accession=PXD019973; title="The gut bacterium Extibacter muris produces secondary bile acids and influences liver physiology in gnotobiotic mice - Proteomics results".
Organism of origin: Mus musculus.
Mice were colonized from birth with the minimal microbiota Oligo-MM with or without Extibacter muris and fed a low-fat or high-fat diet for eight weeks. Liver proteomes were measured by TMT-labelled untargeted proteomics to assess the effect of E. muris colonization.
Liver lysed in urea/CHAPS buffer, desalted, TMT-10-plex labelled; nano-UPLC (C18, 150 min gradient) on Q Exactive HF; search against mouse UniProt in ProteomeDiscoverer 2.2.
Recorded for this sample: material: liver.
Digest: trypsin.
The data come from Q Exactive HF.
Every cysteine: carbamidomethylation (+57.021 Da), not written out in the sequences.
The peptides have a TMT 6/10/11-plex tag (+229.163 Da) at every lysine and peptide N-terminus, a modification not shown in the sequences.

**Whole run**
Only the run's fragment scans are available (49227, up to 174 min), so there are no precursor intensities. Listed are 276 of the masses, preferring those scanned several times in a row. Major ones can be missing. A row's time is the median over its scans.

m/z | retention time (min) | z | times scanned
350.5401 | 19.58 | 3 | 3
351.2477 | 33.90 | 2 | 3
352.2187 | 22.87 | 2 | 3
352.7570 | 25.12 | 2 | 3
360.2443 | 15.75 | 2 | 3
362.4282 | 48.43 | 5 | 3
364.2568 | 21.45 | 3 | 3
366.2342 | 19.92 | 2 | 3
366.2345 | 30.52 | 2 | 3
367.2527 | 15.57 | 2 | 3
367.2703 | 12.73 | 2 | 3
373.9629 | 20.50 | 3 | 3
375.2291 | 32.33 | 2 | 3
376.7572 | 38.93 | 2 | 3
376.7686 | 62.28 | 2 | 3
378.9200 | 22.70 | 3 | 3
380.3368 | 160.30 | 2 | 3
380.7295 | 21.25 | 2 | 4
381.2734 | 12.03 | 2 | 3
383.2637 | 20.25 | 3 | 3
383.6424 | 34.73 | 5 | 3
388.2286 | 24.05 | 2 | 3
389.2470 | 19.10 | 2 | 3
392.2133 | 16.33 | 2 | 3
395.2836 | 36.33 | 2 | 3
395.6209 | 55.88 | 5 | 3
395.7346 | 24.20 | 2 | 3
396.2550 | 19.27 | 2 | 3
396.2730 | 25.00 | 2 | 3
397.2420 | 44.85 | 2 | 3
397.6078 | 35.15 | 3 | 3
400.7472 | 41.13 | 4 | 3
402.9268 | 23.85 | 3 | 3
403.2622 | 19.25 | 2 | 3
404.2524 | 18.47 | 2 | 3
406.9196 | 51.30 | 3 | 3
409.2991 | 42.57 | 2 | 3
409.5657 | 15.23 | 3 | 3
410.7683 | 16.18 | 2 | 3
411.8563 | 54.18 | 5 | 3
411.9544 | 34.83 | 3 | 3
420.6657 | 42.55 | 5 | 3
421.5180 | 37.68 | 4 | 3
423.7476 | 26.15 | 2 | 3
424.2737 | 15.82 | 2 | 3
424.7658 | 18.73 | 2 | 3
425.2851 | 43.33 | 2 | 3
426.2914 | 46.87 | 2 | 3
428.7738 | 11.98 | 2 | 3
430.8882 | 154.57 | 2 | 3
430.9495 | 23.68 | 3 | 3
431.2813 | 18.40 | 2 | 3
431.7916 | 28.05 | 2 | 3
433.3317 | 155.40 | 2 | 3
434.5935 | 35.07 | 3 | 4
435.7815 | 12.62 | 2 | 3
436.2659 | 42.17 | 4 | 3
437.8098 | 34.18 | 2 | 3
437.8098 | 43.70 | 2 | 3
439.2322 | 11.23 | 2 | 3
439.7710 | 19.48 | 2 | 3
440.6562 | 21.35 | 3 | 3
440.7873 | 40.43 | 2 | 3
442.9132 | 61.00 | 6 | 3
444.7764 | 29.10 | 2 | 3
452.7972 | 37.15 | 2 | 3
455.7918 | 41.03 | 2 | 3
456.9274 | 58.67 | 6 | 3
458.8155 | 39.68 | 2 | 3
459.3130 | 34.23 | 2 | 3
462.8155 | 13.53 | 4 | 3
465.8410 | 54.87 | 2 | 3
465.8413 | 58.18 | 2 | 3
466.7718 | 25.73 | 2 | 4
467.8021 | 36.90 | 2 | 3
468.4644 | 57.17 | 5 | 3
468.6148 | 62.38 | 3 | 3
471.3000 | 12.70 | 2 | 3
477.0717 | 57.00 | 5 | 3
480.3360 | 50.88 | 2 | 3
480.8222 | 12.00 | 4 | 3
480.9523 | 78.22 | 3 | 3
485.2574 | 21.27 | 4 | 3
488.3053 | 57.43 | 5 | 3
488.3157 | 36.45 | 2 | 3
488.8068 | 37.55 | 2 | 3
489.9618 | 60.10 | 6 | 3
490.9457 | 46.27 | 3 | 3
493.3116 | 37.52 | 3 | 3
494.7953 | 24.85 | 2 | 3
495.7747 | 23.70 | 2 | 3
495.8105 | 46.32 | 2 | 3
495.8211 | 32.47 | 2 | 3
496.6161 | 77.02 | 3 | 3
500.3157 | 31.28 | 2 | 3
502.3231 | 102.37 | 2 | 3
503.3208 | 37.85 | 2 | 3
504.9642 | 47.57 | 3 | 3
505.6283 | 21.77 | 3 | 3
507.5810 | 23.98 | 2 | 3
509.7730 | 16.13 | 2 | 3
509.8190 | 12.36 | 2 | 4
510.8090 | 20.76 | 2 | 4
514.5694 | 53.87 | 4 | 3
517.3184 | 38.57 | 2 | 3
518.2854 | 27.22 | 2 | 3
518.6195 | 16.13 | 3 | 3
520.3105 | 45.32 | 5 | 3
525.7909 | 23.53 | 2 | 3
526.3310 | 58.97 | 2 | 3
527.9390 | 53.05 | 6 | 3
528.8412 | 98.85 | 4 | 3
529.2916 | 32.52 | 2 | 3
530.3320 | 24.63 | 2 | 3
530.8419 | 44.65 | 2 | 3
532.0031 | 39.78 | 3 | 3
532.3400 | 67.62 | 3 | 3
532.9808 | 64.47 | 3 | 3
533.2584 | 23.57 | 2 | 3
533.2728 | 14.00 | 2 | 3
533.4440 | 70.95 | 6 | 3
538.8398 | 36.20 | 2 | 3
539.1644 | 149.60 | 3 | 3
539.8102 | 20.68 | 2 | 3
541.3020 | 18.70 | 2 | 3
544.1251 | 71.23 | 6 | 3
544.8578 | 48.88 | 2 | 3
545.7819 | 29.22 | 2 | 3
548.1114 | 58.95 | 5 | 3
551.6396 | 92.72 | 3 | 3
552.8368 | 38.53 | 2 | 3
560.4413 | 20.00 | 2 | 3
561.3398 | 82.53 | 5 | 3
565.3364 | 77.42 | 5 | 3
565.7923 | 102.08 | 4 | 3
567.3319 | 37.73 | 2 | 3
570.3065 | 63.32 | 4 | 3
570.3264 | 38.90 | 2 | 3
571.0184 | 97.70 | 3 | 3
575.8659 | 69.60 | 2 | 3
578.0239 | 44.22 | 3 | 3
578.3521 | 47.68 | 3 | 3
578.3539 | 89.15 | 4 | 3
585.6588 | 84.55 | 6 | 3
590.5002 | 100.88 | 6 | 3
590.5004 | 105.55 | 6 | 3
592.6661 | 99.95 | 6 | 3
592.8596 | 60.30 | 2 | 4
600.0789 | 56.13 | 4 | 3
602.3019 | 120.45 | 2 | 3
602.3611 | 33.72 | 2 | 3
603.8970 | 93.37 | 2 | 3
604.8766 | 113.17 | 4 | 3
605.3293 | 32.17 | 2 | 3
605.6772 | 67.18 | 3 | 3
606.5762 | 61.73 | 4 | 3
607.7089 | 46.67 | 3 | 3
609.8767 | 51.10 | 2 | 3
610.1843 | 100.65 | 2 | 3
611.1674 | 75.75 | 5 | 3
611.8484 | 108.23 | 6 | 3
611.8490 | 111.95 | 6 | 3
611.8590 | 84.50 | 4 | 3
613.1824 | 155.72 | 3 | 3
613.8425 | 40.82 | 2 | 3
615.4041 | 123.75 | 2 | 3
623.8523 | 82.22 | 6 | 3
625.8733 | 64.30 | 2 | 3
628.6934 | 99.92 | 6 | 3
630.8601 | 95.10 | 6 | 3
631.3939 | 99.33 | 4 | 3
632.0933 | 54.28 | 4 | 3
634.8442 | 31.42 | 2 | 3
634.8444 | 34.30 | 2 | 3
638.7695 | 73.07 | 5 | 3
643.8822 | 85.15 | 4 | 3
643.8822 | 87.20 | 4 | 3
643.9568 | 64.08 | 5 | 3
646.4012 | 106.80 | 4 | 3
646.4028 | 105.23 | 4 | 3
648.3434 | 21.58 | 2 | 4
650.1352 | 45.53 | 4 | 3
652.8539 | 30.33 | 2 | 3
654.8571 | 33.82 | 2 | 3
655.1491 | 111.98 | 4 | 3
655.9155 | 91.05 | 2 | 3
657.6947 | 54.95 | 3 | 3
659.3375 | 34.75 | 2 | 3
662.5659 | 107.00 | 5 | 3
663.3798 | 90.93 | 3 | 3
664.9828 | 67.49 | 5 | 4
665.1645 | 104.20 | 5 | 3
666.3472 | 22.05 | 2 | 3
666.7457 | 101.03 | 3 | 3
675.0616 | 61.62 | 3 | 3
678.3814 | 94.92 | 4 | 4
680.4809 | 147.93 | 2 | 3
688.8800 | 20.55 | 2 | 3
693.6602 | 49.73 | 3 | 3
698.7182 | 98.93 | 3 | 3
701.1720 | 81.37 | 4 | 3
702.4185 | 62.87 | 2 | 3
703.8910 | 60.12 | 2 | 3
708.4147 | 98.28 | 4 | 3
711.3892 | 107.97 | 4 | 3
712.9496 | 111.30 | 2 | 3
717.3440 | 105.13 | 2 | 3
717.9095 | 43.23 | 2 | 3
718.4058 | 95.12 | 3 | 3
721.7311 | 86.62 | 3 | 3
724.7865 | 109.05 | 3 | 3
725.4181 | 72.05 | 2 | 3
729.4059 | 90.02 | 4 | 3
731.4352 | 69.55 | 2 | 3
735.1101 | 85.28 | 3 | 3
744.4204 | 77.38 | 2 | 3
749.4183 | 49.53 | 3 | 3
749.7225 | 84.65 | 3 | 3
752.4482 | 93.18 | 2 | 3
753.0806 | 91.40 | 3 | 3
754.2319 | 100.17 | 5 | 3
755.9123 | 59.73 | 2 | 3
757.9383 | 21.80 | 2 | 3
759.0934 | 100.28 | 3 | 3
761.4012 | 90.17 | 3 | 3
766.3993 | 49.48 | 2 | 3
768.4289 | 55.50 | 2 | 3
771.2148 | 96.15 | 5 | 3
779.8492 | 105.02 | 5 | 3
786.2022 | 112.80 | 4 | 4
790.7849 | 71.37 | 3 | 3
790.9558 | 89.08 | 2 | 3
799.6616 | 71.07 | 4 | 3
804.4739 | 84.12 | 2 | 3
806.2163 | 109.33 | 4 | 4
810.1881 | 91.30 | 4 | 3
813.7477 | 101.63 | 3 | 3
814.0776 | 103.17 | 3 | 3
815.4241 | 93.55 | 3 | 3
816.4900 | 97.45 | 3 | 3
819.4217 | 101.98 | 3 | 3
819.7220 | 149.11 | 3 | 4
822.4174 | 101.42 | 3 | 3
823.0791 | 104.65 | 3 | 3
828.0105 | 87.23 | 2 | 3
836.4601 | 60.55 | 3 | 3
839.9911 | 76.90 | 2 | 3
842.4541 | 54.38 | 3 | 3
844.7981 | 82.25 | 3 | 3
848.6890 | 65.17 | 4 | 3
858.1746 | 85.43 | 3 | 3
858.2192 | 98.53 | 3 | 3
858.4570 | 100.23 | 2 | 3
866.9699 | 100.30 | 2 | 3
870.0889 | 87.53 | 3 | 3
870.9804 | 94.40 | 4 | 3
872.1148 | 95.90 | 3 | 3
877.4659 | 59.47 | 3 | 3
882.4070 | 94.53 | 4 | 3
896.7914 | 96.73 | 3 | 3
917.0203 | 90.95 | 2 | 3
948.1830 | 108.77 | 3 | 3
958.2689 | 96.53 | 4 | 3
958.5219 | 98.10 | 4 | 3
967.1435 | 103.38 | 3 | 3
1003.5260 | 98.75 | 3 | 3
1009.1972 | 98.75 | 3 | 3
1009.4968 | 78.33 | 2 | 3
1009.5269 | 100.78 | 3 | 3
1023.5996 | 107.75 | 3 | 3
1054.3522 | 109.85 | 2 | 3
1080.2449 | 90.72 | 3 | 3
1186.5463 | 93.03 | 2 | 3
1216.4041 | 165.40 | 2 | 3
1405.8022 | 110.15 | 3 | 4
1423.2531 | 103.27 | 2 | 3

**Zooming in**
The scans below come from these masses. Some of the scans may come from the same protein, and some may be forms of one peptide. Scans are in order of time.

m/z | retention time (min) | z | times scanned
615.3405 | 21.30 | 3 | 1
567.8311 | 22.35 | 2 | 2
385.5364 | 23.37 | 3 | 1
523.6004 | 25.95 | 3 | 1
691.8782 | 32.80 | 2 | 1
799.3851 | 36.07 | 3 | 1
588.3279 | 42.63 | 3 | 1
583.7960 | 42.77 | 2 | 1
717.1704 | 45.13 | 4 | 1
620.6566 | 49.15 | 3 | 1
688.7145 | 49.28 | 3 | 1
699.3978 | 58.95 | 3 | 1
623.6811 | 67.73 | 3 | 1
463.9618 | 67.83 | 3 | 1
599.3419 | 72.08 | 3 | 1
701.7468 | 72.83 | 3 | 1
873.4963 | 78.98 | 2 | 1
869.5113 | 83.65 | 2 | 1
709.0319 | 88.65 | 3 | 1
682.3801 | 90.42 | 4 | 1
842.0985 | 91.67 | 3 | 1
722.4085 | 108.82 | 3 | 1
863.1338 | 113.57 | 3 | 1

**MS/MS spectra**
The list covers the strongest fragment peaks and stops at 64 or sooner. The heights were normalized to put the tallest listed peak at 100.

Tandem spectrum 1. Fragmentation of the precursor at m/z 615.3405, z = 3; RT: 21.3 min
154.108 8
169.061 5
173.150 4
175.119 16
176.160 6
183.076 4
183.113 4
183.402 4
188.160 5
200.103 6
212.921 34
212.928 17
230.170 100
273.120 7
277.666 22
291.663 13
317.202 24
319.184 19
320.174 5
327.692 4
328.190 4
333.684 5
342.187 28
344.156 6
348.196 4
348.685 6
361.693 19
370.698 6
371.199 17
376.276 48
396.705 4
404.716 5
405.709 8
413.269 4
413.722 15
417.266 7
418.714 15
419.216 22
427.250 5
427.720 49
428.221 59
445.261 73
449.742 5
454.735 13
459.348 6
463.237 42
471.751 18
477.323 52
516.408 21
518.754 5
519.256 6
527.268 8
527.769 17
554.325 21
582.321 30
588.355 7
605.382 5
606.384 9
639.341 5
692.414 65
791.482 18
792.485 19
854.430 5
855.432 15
Best hit: SQHTGNAQVSQTK [almost certain]
What each peak is: 230.170 is tag ion, 445.261 is b2, 692.414 is y4, 477.323 is y2, 427.720 is b6++, 376.276 is y1, 463.237 is b7++, 582.321 is b3, 342.187 is b4++, 317.202 is b1, 554.325 is a3, 361.693 is b5-H2O++, 791.482 is y5, 418.714 is b6-H2O++, 291.663 is b3++, 527.268 is b8++, 417.266 is a2, 273.120 is int(TGN), 588.355 is y3-NH3, 519.256 is b8-NH3++ 13C, 200.103 is int(AQ), 370.698 is b5++, 344.156 is int(TGNA), 605.382 is y3, 518.754 is b8-NH3++, 427.250 is b2-H2O, 854.430 is b6

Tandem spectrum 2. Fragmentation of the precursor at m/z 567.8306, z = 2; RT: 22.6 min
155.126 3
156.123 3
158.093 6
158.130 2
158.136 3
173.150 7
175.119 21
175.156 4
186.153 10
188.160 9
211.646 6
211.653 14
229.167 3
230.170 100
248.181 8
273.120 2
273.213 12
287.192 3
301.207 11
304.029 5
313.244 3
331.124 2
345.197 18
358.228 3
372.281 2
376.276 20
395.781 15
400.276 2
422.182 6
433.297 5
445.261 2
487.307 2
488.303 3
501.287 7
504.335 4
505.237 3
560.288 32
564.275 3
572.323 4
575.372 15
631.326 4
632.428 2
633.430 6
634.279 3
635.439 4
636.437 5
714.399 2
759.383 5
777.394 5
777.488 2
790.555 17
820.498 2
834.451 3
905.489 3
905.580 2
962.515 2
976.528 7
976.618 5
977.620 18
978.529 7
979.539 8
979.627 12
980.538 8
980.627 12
Best hit: AGSDAQK [almost certain]
What each peak is: 230.170 is tag ion, 560.288 is b4, 376.276 is y1, 575.372 is y3, 273.213 is a1, 301.207 is b1, 759.383 is b6, 631.326 is b5, 504.335 is y2, 358.228 is b2, 834.451 is y6, 331.124 is int(GSDA), 445.261 is b3, 487.307 is y2-NH3

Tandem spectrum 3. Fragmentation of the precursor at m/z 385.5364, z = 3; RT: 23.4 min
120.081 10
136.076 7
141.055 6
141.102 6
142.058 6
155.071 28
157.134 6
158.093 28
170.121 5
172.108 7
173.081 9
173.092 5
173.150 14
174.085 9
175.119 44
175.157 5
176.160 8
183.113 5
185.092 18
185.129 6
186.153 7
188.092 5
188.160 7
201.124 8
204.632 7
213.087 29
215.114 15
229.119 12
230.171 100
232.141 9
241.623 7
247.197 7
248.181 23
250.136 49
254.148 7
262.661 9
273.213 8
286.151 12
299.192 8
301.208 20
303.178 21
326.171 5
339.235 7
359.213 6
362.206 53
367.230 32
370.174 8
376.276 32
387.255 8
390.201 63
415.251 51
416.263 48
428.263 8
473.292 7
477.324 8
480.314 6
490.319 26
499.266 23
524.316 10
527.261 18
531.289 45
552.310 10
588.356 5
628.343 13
Best hit: CHPDLAGR [almost certain]
What each peak is: 230.171 is tag ion, 390.201 is b1, 362.206 is a1, 416.263 is y4, 531.289 is y5, 175.119 is y1, 158.093 is y1-NH3, 499.266 is a2, 303.178 is y3, 527.261 is b2, 215.114 is y2-NH3, 628.343 is y6, 286.151 is y3-NH3, 232.141 is y2, 370.174 is b4++, 326.171 is int(PDL)

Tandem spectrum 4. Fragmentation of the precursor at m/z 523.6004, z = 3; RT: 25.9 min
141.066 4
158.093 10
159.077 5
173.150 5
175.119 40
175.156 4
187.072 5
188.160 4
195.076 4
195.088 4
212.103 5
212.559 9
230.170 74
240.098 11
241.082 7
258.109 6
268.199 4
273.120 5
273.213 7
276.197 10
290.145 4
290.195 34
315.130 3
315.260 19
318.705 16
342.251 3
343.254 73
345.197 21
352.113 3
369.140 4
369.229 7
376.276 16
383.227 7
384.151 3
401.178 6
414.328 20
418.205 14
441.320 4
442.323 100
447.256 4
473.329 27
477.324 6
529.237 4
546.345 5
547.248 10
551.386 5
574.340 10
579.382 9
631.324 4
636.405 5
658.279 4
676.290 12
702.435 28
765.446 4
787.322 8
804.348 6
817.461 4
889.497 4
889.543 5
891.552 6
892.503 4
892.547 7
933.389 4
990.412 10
Best hit: LVHGEQEEQDR [almost certain]
What each peak is: 442.323 is b2, 230.170 is tag ion, 343.254 is b1, 175.119 is y1, 290.195 is b3++, 414.328 is a2, 315.260 is a1, 318.705 is b4++, 418.205 is y3, 676.290 is y5, 240.098 is int(EQ-H2O), 990.412 is y8, 158.093 is y1-NH3, 547.248 is y4, 579.382 is b3, 787.322 is y6-NH3, 383.227 is b5++, 401.178 is y3-NH3, 804.348 is y6, 258.109 is int(EQ), 187.072 is int(GE), 273.120 is y2-NH3, 159.077 is int(GE-CO), 551.386 is a3, 636.405 is b4, 658.279 is y5-H2O, 529.237 is y4-H2O, 447.256 is b6++, 290.145 is y2, 195.088 is int(HG), 631.324 is b9-H2O++, 765.446 is b5, 933.389 is y7, 315.130 is int(GEQ)

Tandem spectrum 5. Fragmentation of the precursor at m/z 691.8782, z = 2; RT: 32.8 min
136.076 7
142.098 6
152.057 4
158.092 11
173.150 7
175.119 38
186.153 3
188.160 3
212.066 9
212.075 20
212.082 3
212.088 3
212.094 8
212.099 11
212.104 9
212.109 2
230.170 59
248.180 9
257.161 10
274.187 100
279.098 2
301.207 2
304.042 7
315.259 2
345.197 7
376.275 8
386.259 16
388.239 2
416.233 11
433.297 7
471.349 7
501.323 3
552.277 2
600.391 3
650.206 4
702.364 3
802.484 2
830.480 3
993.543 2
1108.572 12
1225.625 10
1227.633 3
Best hit: unassigned

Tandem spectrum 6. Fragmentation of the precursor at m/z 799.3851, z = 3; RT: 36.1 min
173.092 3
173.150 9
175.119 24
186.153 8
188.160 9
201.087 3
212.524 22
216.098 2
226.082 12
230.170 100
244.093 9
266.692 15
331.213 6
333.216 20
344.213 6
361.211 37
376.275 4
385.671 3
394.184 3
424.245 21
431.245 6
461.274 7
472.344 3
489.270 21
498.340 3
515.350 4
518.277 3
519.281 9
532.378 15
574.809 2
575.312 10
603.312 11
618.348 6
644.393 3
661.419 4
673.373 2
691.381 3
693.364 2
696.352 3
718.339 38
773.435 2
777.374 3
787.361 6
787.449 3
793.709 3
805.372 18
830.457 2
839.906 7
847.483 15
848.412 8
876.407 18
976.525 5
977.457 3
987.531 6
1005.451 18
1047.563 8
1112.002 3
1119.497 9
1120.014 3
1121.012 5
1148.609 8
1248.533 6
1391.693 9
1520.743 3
Best hit: MQNDSAENETAEGEEKR [almost certain]
What each peak is: 230.170 is tag ion, 718.339 is b4, 361.211 is b1, 175.119 is y1, 489.270 is b2, 424.245 is y5++, 333.216 is a1, 805.372 is b5, 1005.451 is b7, 876.407 is b6, 847.483 is y5, 266.692 is y2++, 532.378 is y2, 226.082 is int(EN-H2O), 603.312 is b3, 575.312 is a3, 1391.693 is y10, 1119.497 is b8, 244.093 is int(EN), 1047.563 is y7, 848.412 is a6, 1148.609 is y8, 461.274 is a2, 839.906 is y13++, 787.361 is b5-H2O, 1248.533 is b9, 331.213 is y3++, 976.525 is y6, 661.419 is y3, 515.350 is y2-NH3, 793.709 is parent-NH3+++, 1520.743 is y11, 696.352 is y10++, 644.393 is y3-NH3, 173.092 is int(TA), 977.457 is a7, 201.087 is int(AE), 777.374 is a5, 673.373 is int(GEEK), 574.809 is y8++, 773.435 is y4-NH3, 830.457 is y5-NH3, 216.098 is int(EN-CO)

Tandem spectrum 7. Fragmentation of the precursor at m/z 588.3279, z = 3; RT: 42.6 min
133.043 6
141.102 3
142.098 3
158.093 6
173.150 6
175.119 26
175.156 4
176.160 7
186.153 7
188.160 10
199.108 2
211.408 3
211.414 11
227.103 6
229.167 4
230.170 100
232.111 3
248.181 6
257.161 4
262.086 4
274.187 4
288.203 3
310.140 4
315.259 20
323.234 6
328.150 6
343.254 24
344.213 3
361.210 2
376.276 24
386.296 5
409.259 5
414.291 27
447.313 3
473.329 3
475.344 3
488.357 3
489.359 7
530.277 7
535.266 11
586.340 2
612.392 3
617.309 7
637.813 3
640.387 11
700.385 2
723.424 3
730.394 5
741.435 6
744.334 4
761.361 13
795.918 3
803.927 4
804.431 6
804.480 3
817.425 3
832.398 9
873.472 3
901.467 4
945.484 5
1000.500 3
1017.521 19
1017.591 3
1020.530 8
Best hit: NGESLSEGDRLK [highly likely]
What each peak is: 230.170 is tag ion, 376.276 is y1, 489.359 is y2, 617.309 is b4, 530.277 is b3, 323.234 is y3++, 409.259 is y5++, 730.394 is b5, 344.213 is b1, 637.813 is b10++, 817.425 is b6

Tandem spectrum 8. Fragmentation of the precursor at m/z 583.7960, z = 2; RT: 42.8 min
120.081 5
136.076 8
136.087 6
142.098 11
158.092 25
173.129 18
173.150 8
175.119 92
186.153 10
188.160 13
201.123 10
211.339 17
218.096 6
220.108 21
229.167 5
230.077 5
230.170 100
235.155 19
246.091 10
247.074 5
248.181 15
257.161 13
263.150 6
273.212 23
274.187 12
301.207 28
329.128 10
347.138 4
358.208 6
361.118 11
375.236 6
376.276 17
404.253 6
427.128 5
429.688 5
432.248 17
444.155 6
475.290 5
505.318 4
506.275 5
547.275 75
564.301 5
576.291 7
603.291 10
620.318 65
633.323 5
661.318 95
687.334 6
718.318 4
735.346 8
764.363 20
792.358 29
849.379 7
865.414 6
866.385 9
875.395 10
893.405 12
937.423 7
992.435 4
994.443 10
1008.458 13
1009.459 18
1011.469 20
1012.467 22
Best hit: AMDNMTVR [almost certain]
What each peak is: 230.170 is tag ion, 661.318 is b4, 175.119 is y1, 547.275 is b3, 620.318 is y5, 792.358 is b5, 301.207 is b1, 158.092 is y1-NH3, 273.212 is a1, 764.363 is a5, 173.129 is int(TV-CO), 432.248 is b2, 257.161 is y2-NH3, 893.405 is b6, 274.187 is y2, 361.118 is int(MDN), 603.291 is y5-NH3, 329.128 is int(NMT-H2O), 246.091 is int(NM), 875.395 is b6-H2O, 201.123 is int(TV), 866.385 is y7, 735.346 is y6, 375.236 is y3, 358.208 is y3-NH3, 218.096 is int(NM-CO), 404.253 is a2, 865.414 is a6, 247.074 is int(MD), 230.077 is int(DN), 506.275 is y4, 633.323 is a4, 718.318 is y6-NH3, 347.138 is int(NMT)

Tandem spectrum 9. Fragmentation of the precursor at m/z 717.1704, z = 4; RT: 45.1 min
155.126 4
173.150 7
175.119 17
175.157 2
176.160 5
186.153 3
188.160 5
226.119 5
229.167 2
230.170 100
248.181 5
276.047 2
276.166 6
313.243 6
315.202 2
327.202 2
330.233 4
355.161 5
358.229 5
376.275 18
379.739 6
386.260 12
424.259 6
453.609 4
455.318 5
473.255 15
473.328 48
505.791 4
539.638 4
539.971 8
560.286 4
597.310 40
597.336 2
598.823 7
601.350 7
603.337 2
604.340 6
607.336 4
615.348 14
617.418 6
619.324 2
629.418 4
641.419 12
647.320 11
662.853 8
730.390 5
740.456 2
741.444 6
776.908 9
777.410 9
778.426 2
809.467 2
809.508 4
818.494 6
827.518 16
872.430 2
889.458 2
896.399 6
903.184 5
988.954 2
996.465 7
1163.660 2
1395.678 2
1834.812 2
Best hit: QDSSPQKPQEPKPTGVPK via the M+1 peak [almost certain]
What each peak is: 230.170 is tag ion, 473.328 is y2, 376.275 is y1, 827.518 is y6, 473.255 is b2, 615.348 is b7++, 641.419 is y8++, 647.320 is b4, 818.494 is y11++, 358.229 is b1, 455.318 is y2-H2O, 355.161 is int(PQE), 330.233 is a1, 629.418 is y4, 809.508 is y6-H2O, 560.286 is b3, 872.430 is b6, 619.324 is a4, 809.467 is int(PQEPK)

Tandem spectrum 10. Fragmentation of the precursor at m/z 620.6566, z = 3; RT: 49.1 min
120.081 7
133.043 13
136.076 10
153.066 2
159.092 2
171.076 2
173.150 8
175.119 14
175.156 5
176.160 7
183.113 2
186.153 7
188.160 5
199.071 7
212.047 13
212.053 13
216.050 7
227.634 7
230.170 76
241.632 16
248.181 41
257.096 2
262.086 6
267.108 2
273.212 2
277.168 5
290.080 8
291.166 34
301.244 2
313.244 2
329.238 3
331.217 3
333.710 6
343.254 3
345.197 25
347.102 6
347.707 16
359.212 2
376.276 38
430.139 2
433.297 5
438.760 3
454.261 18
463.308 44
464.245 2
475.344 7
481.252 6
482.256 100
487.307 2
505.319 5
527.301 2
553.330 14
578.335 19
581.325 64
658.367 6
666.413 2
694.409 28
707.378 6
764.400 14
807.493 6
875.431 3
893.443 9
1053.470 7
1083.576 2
Best hit: DHVLLCEGEDSK [almost certain]
What each peak is: 482.256 is b2, 230.170 is tag ion, 581.325 is b3, 463.308 is y2, 376.276 is y1, 291.166 is b3++, 694.409 is b4, 345.197 is b1, 578.335 is y3, 454.261 is a2, 241.632 is b2++, 347.707 is b4++, 764.400 is y5, 553.330 is a3, 133.043 is Imm-C(cam), 893.443 is y6, 290.080 is int(CE), 1053.470 is y7, 807.493 is b5, 347.102 is int(CEG), 262.086 is int(CE-CO), 707.378 is y4, 875.431 is y6-H2O, 666.413 is a4, 464.245 is b2-H2O

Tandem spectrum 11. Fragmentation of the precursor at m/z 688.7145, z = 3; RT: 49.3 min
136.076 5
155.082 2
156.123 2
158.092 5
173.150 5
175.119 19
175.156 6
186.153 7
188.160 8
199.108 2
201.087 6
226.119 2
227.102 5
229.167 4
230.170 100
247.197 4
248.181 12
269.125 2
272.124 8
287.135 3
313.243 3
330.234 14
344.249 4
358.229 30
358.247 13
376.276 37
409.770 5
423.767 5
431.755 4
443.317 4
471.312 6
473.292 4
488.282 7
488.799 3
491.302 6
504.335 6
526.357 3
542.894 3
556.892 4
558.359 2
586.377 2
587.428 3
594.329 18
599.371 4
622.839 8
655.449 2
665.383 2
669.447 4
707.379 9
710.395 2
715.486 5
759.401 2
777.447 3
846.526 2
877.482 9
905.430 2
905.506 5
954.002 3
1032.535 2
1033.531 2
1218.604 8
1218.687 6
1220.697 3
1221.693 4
Best hit: QKMPEDGLSEDK [almost certain]
What each peak is: 230.170 is tag ion, 376.276 is y1, 358.229 is b1, 594.329 is b6++, 330.234 is a1, 358.247 is b2++, 707.379 is y4, 877.482 is y6, 622.839 is b7++, 1218.604 is y9, 491.302 is y2, 423.767 is b3++, 715.486 is b2, 473.292 is y2-H2O, 846.526 is b3

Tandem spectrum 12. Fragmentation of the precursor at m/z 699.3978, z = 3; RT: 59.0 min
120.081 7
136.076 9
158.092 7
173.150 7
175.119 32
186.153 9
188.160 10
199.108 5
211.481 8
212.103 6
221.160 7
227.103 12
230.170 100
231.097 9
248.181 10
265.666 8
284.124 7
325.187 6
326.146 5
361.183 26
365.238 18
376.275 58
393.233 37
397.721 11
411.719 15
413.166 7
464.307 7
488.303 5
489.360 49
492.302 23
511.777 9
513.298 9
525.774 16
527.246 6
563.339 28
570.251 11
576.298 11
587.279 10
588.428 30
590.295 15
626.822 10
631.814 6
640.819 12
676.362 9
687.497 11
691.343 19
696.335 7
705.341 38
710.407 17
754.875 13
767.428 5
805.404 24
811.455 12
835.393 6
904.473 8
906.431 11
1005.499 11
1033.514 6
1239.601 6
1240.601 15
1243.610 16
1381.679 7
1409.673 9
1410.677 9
Best hit: SGRYEVEETEVVIK [highly likely]
What each peak is: 230.170 is tag ion, 376.275 is y1, 489.360 is y2, 705.341 is b10++, 588.428 is y3, 805.404 is b5-NH3, 525.774 is b7++, 590.295 is b8++, 411.719 is b5++, 754.875 is b11++, 640.819 is b9++, 687.497 is y4, 1410.677 is b10 13C, 513.298 is b3-NH3, 136.076 is Imm-Y, 1409.673 is b10, 676.362 is b4-NH3, 904.473 is b6-NH3, 265.666 is b3++, 1381.679 is a10, 696.335 is b10-H2O++, 631.814 is b9-H2O++, 1033.514 is b7-NH3

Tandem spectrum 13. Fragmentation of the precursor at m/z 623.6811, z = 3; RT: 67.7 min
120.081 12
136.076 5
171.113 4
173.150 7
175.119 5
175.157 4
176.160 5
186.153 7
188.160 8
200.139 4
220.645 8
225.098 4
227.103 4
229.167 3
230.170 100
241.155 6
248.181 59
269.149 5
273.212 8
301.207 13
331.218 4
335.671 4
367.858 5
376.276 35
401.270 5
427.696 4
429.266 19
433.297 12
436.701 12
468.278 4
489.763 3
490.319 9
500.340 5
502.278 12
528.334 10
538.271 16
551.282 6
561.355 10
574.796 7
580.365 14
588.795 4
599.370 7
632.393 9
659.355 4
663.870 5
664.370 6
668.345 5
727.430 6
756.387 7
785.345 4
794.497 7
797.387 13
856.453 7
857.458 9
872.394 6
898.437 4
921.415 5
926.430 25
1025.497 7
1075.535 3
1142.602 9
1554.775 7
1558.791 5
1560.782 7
Best hit: YSSTEEVLVAANK [almost certain]
What each peak is: 230.170 is tag ion, 376.276 is y1, 926.430 is b6, 797.387 is b5, 561.355 is y3, 632.393 is y4, 490.319 is y2, 1025.497 is b7, 668.345 is b4, 136.076 is Imm-Y, 898.437 is a6

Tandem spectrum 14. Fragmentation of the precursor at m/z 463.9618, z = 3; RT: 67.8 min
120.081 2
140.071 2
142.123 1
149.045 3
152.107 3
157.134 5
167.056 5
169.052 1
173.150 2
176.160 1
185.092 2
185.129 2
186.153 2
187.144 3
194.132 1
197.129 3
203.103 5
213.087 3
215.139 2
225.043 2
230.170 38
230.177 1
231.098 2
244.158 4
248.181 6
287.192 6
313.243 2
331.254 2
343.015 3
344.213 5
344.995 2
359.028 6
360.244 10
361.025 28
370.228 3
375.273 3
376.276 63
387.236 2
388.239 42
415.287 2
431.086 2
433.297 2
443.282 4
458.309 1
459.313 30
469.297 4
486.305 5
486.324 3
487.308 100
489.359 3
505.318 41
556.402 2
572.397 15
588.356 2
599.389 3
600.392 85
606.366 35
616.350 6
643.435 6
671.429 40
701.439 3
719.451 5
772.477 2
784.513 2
Best hit: GTVLALTEK [almost certain]
What each peak is: 487.308 is b3, 600.392 is b4, 376.276 is y1, 388.239 is b2, 505.318 is y2, 671.429 is b5, 230.170 is tag ion, 606.366 is y3, 459.313 is a3, 572.397 is a4, 360.244 is a2, 643.435 is a5, 287.192 is b1, 157.134 is int(LA-CO), 203.103 is int(TE-CO), 719.451 is y4, 469.297 is b3-H2O, 244.158 is y2-H2O++, 443.282 is y6-H2O++, 370.228 is b2-H2O, 213.087 is int(TE-H2O), 701.439 is y4-H2O, 187.144 is int(LT-CO), 197.129 is int(LT-H2O), 215.139 is int(LT), 588.356 is y3-H2O, 185.129 is int(LA), 231.098 is int(TE), 784.513 is b6, 387.236 is y5-NH3++, 772.477 is y5-H2O

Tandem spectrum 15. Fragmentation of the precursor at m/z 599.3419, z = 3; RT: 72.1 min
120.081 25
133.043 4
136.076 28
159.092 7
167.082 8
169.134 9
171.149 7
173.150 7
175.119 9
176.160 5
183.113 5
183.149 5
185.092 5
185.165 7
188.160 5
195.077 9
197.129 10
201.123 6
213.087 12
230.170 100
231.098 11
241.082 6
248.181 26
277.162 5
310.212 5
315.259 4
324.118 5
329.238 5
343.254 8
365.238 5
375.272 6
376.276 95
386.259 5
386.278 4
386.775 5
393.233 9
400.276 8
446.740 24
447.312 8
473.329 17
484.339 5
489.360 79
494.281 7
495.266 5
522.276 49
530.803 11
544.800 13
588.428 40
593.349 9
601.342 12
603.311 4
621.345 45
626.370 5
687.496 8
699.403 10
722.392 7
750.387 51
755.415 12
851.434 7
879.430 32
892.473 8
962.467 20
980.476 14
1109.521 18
Compared with scan 12, this peptide measures about 300.17 Da lighter. Shared peaks include that scan's y1, y2, y3 and y4. Moved by the same mass: scan 12's b10 to 1109.521 (b7 here).
Best hit: YEVEETEVVIK [almost certain]
What each peak is: 230.170 is tag ion, 376.276 is y1, 489.360 is y2, 750.387 is b4, 522.276 is b2, 621.345 is b3, 588.428 is y3, 879.430 is b5, 136.076 is Imm-Y, 962.467 is b6-H2O, 1109.521 is b7, 980.476 is b6, 213.087 is int(ET-H2O), 231.098 is int(ET), 393.233 is b1, 687.496 is y4, 851.434 is a5, 494.281 is a2, 722.392 is a4, 365.238 is a1

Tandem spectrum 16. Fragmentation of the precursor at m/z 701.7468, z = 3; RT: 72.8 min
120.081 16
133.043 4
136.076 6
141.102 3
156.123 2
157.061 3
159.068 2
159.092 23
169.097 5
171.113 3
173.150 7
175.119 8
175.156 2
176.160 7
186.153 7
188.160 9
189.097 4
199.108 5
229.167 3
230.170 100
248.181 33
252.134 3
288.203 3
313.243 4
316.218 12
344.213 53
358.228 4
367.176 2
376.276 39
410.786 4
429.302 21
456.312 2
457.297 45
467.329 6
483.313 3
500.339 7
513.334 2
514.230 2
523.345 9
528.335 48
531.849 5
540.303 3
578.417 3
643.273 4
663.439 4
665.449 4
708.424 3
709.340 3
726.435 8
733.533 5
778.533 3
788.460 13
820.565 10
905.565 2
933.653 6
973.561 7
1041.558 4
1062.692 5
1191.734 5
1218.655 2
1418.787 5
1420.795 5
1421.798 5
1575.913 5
Best hit: NLAPTWEELSKK [highly likely]
What each peak is: 230.170 is tag ion, 344.213 is b1, 528.335 is b3, 457.297 is b2, 376.276 is y1, 159.092 is Imm-W, 429.302 is a2, 788.460 is y9++, 316.218 is a1, 820.565 is y3, 726.435 is b5, 500.339 is a3, 933.653 is y4, 467.329 is y4++, 1062.692 is y5, 531.849 is y5++, 1575.913 is y9, 733.533 is y2, 169.097 is int(AP), 199.108 is int(PT), 1191.734 is y6, 1041.558 is b7, 643.273 is int(PTWEE), 410.786 is y3++, 141.102 is int(AP-CO), 171.113 is int(PT-CO), 708.424 is b5-H2O, 514.230 is int(PTWE)

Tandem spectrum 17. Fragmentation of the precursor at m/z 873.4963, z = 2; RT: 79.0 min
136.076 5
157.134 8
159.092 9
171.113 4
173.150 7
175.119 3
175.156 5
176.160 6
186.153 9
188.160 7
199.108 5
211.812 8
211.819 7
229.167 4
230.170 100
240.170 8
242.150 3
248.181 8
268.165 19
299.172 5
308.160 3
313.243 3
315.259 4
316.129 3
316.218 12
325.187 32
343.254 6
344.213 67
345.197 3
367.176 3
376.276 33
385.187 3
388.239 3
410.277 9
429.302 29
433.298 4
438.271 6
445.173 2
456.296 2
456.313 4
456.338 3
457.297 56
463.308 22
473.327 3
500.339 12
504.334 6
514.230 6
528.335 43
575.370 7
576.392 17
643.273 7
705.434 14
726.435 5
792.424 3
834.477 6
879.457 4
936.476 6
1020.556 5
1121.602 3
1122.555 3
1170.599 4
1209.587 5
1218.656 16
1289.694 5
Relative to scan 16, this peptide measures about 357.24 Da lighter. Recurring here: that scan's b1, b2, b3, b5 and y1. Shifted by that mass: that scan's y5 to 705.434 (y4 here), y6 to 834.477 (y5 here), y9 to 1218.656 (y8 here).
Best hit: NLAPTWEELSK [almost certain]
What each peak is: 230.170 is tag ion, 344.213 is b1, 457.297 is b2, 528.335 is b3, 376.276 is y1, 429.302 is a2, 463.308 is y2, 576.392 is y3, 1218.656 is y8, 705.434 is y4, 316.218 is a1, 500.339 is a3, 159.092 is Imm-W, 643.273 is int(PTWEE), 834.477 is y5, 514.230 is int(PTWE), 1020.556 is y6, 726.435 is b5, 1289.694 is y9, 199.108 is int(PT), 1170.599 is b8, 171.113 is int(PT-CO), 1121.602 is y7, 385.187 is int(PTW), 367.176 is int(PTW-H2O), 316.129 is int(WE), 445.173 is int(WEE)

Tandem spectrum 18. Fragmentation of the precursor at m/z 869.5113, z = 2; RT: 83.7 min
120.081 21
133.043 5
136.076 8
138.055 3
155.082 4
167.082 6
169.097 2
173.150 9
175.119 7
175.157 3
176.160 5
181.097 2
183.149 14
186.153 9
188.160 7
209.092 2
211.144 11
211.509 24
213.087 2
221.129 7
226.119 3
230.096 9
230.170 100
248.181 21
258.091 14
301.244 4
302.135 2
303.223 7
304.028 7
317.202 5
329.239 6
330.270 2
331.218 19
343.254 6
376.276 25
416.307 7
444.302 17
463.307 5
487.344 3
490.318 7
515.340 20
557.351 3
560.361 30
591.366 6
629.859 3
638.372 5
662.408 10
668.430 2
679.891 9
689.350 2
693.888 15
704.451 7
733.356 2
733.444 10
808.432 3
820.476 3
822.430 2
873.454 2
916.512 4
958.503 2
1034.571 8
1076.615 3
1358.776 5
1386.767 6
Best hit: TLAFASVDLTNK [almost certain]
What each peak is: 230.170 is tag ion, 376.276 is y1, 120.081 is Imm-F, 515.340 is b3, 331.218 is b1, 444.302 is b2, 733.444 is b5, 662.408 is b4, 1034.571 is b8, 303.223 is a1, 490.318 is y2, 704.451 is y4, 416.307 is a2, 591.366 is y3, 487.344 is a3, 820.476 is b6, 1076.615 is y8, 302.135 is int(SVD)

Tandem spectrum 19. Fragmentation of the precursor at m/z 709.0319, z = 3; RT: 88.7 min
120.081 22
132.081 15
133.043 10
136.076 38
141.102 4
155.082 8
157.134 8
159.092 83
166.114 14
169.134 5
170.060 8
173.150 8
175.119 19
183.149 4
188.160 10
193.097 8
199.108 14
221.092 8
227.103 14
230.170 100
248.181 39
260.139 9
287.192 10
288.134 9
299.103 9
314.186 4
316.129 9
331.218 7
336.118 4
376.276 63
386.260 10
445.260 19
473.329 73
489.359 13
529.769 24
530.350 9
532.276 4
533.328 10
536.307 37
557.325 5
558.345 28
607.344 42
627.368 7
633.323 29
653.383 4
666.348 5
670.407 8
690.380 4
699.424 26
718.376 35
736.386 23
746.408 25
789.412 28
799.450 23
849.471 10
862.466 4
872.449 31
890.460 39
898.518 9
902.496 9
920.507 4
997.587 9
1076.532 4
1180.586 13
Best hit: TNLCATWEALEACK [almost certain]
What each peak is: 230.170 is tag ion, 159.092 is Imm-W, 376.276 is y1, 607.344 is y3, 890.460 is b6, 536.307 is y2, 718.376 is b4, 872.449 is b6-H2O, 789.412 is b5, 558.345 is b3, 736.386 is y4, 445.260 is b2, 849.471 is y5, 133.043 is Imm-C(cam), 288.134 is int(TW), 530.350 is a3, 902.496 is y6-H2O, 260.139 is int(TW-CO), 316.129 is int(WE), 331.218 is b1, 920.507 is y6, 862.466 is a6, 1076.532 is b7, 690.380 is a4
Likely also present: QAQIEVVPSASALIIK, 3+, precursor 709.10. Ions: 489.359 is y2, 557.325 is b3, 670.407 is b4, 799.450 is b5, 898.518 is b6, 997.587 is b7

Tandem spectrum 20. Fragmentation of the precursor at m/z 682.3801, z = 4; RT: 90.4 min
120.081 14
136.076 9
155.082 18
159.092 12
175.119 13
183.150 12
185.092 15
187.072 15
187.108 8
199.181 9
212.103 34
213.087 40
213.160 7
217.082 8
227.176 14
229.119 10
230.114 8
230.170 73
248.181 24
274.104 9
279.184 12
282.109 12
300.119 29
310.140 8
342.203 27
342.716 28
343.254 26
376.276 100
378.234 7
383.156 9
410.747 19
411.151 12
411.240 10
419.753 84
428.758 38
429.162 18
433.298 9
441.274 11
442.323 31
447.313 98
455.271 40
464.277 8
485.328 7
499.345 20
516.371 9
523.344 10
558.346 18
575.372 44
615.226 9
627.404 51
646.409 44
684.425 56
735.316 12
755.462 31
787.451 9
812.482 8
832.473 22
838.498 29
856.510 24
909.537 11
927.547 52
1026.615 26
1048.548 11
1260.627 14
Best hit: LVGQGATAVLLDVPDSEGEAQAK [almost certain]
What each peak is: 376.276 is y1, 447.313 is y2, 230.170 is tag ion, 684.425 is b5, 927.547 is b8, 627.404 is b4, 575.372 is y3, 646.409 is y4, 213.087 is int(PD), 212.103 is int(GAT-H2O), 442.323 is b2, 755.462 is b6, 300.119 is int(PDS), 838.498 is b7-H2O, 342.203 is int(LLD), 1026.615 is b9, 343.254 is b1, 856.510 is b7, 832.473 is y6, 499.345 is b3, 558.346 is y3-NH3, 429.162 is int(PDSE), 185.092 is int(PD-CO), 187.072 is int(EG), 1260.627 is y10, 227.176 is int(LL), 282.109 is int(PDS-H2O), 1048.548 is y8, 441.274 is int(VLLD), 909.537 is b8-H2O, 229.119 is int(LD), 615.226 is int(PDSEGE), 199.181 is int(LL-CO), 274.104 is int(SEG), 230.114 is int(GAT), 217.082 is int(SE), 213.160 is int(VL)

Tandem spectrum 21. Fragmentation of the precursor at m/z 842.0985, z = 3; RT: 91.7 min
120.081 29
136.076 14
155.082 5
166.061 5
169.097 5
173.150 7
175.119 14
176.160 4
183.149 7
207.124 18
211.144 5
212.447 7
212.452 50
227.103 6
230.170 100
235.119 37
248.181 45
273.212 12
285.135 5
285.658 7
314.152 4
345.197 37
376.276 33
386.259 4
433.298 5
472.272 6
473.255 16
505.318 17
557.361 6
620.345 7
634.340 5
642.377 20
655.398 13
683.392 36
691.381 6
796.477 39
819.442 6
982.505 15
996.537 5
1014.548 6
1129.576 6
Best hit: N[Deamidated]GAPIIMSFPHFYQADEK [almost certain]
What each peak is: 230.170 is tag ion, 796.477 is b6, 235.119 is int(PH), 345.197 is b1, 683.392 is b5, 376.276 is y1, 120.081 is Imm-F, 207.124 is int(PH-CO), 505.318 is y2, 473.255 is b3, 982.505 is y6, 136.076 is Imm-Y, 655.398 is a5, 183.149 is int(PI-CO), 620.345 is y3, 691.381 is y4, 1014.548 is b8, 1129.576 is y7, 819.442 is y5, 996.537 is b8-H2O, 285.135 is int(HF), 169.097 is int(AP), 211.144 is int(PI)

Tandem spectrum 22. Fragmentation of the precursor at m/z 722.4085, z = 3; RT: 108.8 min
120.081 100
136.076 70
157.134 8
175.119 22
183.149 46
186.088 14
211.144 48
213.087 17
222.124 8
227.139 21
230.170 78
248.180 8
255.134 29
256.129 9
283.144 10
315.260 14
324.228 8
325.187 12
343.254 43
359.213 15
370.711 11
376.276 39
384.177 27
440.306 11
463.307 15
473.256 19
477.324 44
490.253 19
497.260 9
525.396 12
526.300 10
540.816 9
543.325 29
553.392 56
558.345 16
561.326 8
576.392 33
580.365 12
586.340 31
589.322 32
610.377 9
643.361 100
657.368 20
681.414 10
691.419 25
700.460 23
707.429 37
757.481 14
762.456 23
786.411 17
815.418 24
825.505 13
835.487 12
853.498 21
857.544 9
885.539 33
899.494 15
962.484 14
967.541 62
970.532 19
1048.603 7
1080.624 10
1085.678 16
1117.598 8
Best hit: LPIFGQYFALENPGTIR [highly likely]
What each peak is: 120.081 is Imm-F, 230.170 is tag ion, 136.076 is Imm-Y, 553.392 is b3, 343.254 is b1, 885.539 is b6, 543.325 is y5, 700.460 is b4, 175.119 is y1, 657.368 is y6, 970.532 is y9, 786.411 is y7, 899.494 is y8, 315.260 is a1, 757.481 is b5, 525.396 is a3, 440.306 is b2, 526.300 is y5-NH3, 256.129 is int(PGT), 857.544 is a6, 1117.598 is y10, 1048.603 is b7
Likely also present: EGGLGPLNIPLLADVTK, 3+, precursor 722.44. Ions: 376.276 is y1, 473.256 is b3, 477.324 is y2, 576.392 is y3, 586.340 is b4, 643.361 is b5, 691.419 is y4, 762.456 is y5, 853.498 is b7, 967.541 is b8, 1080.624 is b9, 1085.678 is y8

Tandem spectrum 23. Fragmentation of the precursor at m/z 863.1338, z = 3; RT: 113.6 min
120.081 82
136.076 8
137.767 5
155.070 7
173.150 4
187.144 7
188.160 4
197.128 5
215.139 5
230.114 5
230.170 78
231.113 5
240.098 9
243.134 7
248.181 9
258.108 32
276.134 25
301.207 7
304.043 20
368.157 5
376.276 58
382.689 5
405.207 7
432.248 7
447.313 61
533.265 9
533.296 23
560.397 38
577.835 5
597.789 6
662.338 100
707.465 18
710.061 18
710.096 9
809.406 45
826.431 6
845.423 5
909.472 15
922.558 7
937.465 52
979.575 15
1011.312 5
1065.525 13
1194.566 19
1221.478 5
Best hit: AMTEFQQELSTLGSQFLAK [almost certain]
What each peak is: 662.338 is b4, 120.081 is Imm-F, 230.170 is tag ion, 447.313 is y2, 376.276 is y1, 937.465 is b6, 809.406 is b5, 560.397 is y3, 258.108 is int(QE), 276.134 is int(FQ), 533.296 is b3, 1194.566 is b8, 707.465 is y4, 979.575 is y7, 909.472 is a6, 1065.525 is b7, 240.098 is int(QE-H2O), 243.134 is int(EL), 922.558 is y6, 301.207 is b1, 432.248 is b2, 187.144 is int(TL-CO), 197.128 is int(TL-H2O), 230.114 is int(QE-CO), 215.139 is int(TL)

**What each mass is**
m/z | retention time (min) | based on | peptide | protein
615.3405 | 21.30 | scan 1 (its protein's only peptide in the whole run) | SQHTGNAQVSQTK | Ddx1 (rests on one peptide)
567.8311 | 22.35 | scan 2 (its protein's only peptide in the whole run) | AGSDAQK | Nmnat1 (rests on one peptide)
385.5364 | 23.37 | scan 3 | CHPDLAGR | Urad
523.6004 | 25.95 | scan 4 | LVHGEQEEQDR | Ahsp
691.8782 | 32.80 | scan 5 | unknown | -
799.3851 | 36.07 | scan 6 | MQNDSAENETAEGEEKR | Cald1
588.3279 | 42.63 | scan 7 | NGESLSEGDRLK | Ceacam1 (or a close relative)
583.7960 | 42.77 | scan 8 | AMDNMTVR | Fdx1
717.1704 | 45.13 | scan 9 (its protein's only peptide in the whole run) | QDSSPQKPQEPKPTGVPK via the M+1 peak | Nmnat1 (rests on one peptide)
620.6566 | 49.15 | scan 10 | DHVLLCEGEDSK | Jpt2
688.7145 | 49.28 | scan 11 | QKMPEDGLSEDK | Cald1
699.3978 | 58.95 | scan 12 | SGRYEVEETEVVIK | Cald1
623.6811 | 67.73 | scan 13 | YSSTEEVLVAANK | Itga1
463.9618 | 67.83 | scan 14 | GTVLALTEK | Txndc5
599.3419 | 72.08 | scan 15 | YEVEETEVVIK | Cald1
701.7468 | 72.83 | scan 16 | NLAPTWEELSKK | Txndc5
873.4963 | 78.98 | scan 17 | NLAPTWEELSK | Txndc5
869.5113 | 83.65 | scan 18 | TLAFASVDLTNK | Acot13
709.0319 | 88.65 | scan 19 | TNLCATWEALEACK | Akr1d1
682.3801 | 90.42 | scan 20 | LVGQGATAVLLDVPDSEGEAQAK | Hsd17b10
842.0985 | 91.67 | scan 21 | N[Deamidated]GAPIIMSFPHFYQADEK | Scarb2
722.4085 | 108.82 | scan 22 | LPIFGQYFALENPGTIR | Mtarc1
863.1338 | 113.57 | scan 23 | AMTEFQQELSTLGSQFLAK | Ahsp

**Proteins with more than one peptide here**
- Scans 2 and 9: 2 peptides of Nicotinamide/nicotinic acid mononucleotide adenylyltransferase 1 (Nmnat1, Q9EPA7). These scans cover residues 134-151 and 190-196 of its 285 residues.
- Scans 4 and 23: 2 peptides of Alpha-hemoglobin-stabilizing protein (Ahsp, Q9CY02). These scans cover residues 55-84 of its 102 residues.
- Scans 6, 11, 12 and 15: 4 peptides of Caldesmon 1 (Cald1, E9QA15). These scans cover residues 137-153, 157-170 and 596-607 of its 768 residues.
- Scans 14, 16 and 17: 3 peptides of Thioredoxin domain-containing protein 5 (Txndc5, Q91W90). These scans cover residues 307-315 and 340-351 of its 417 residues.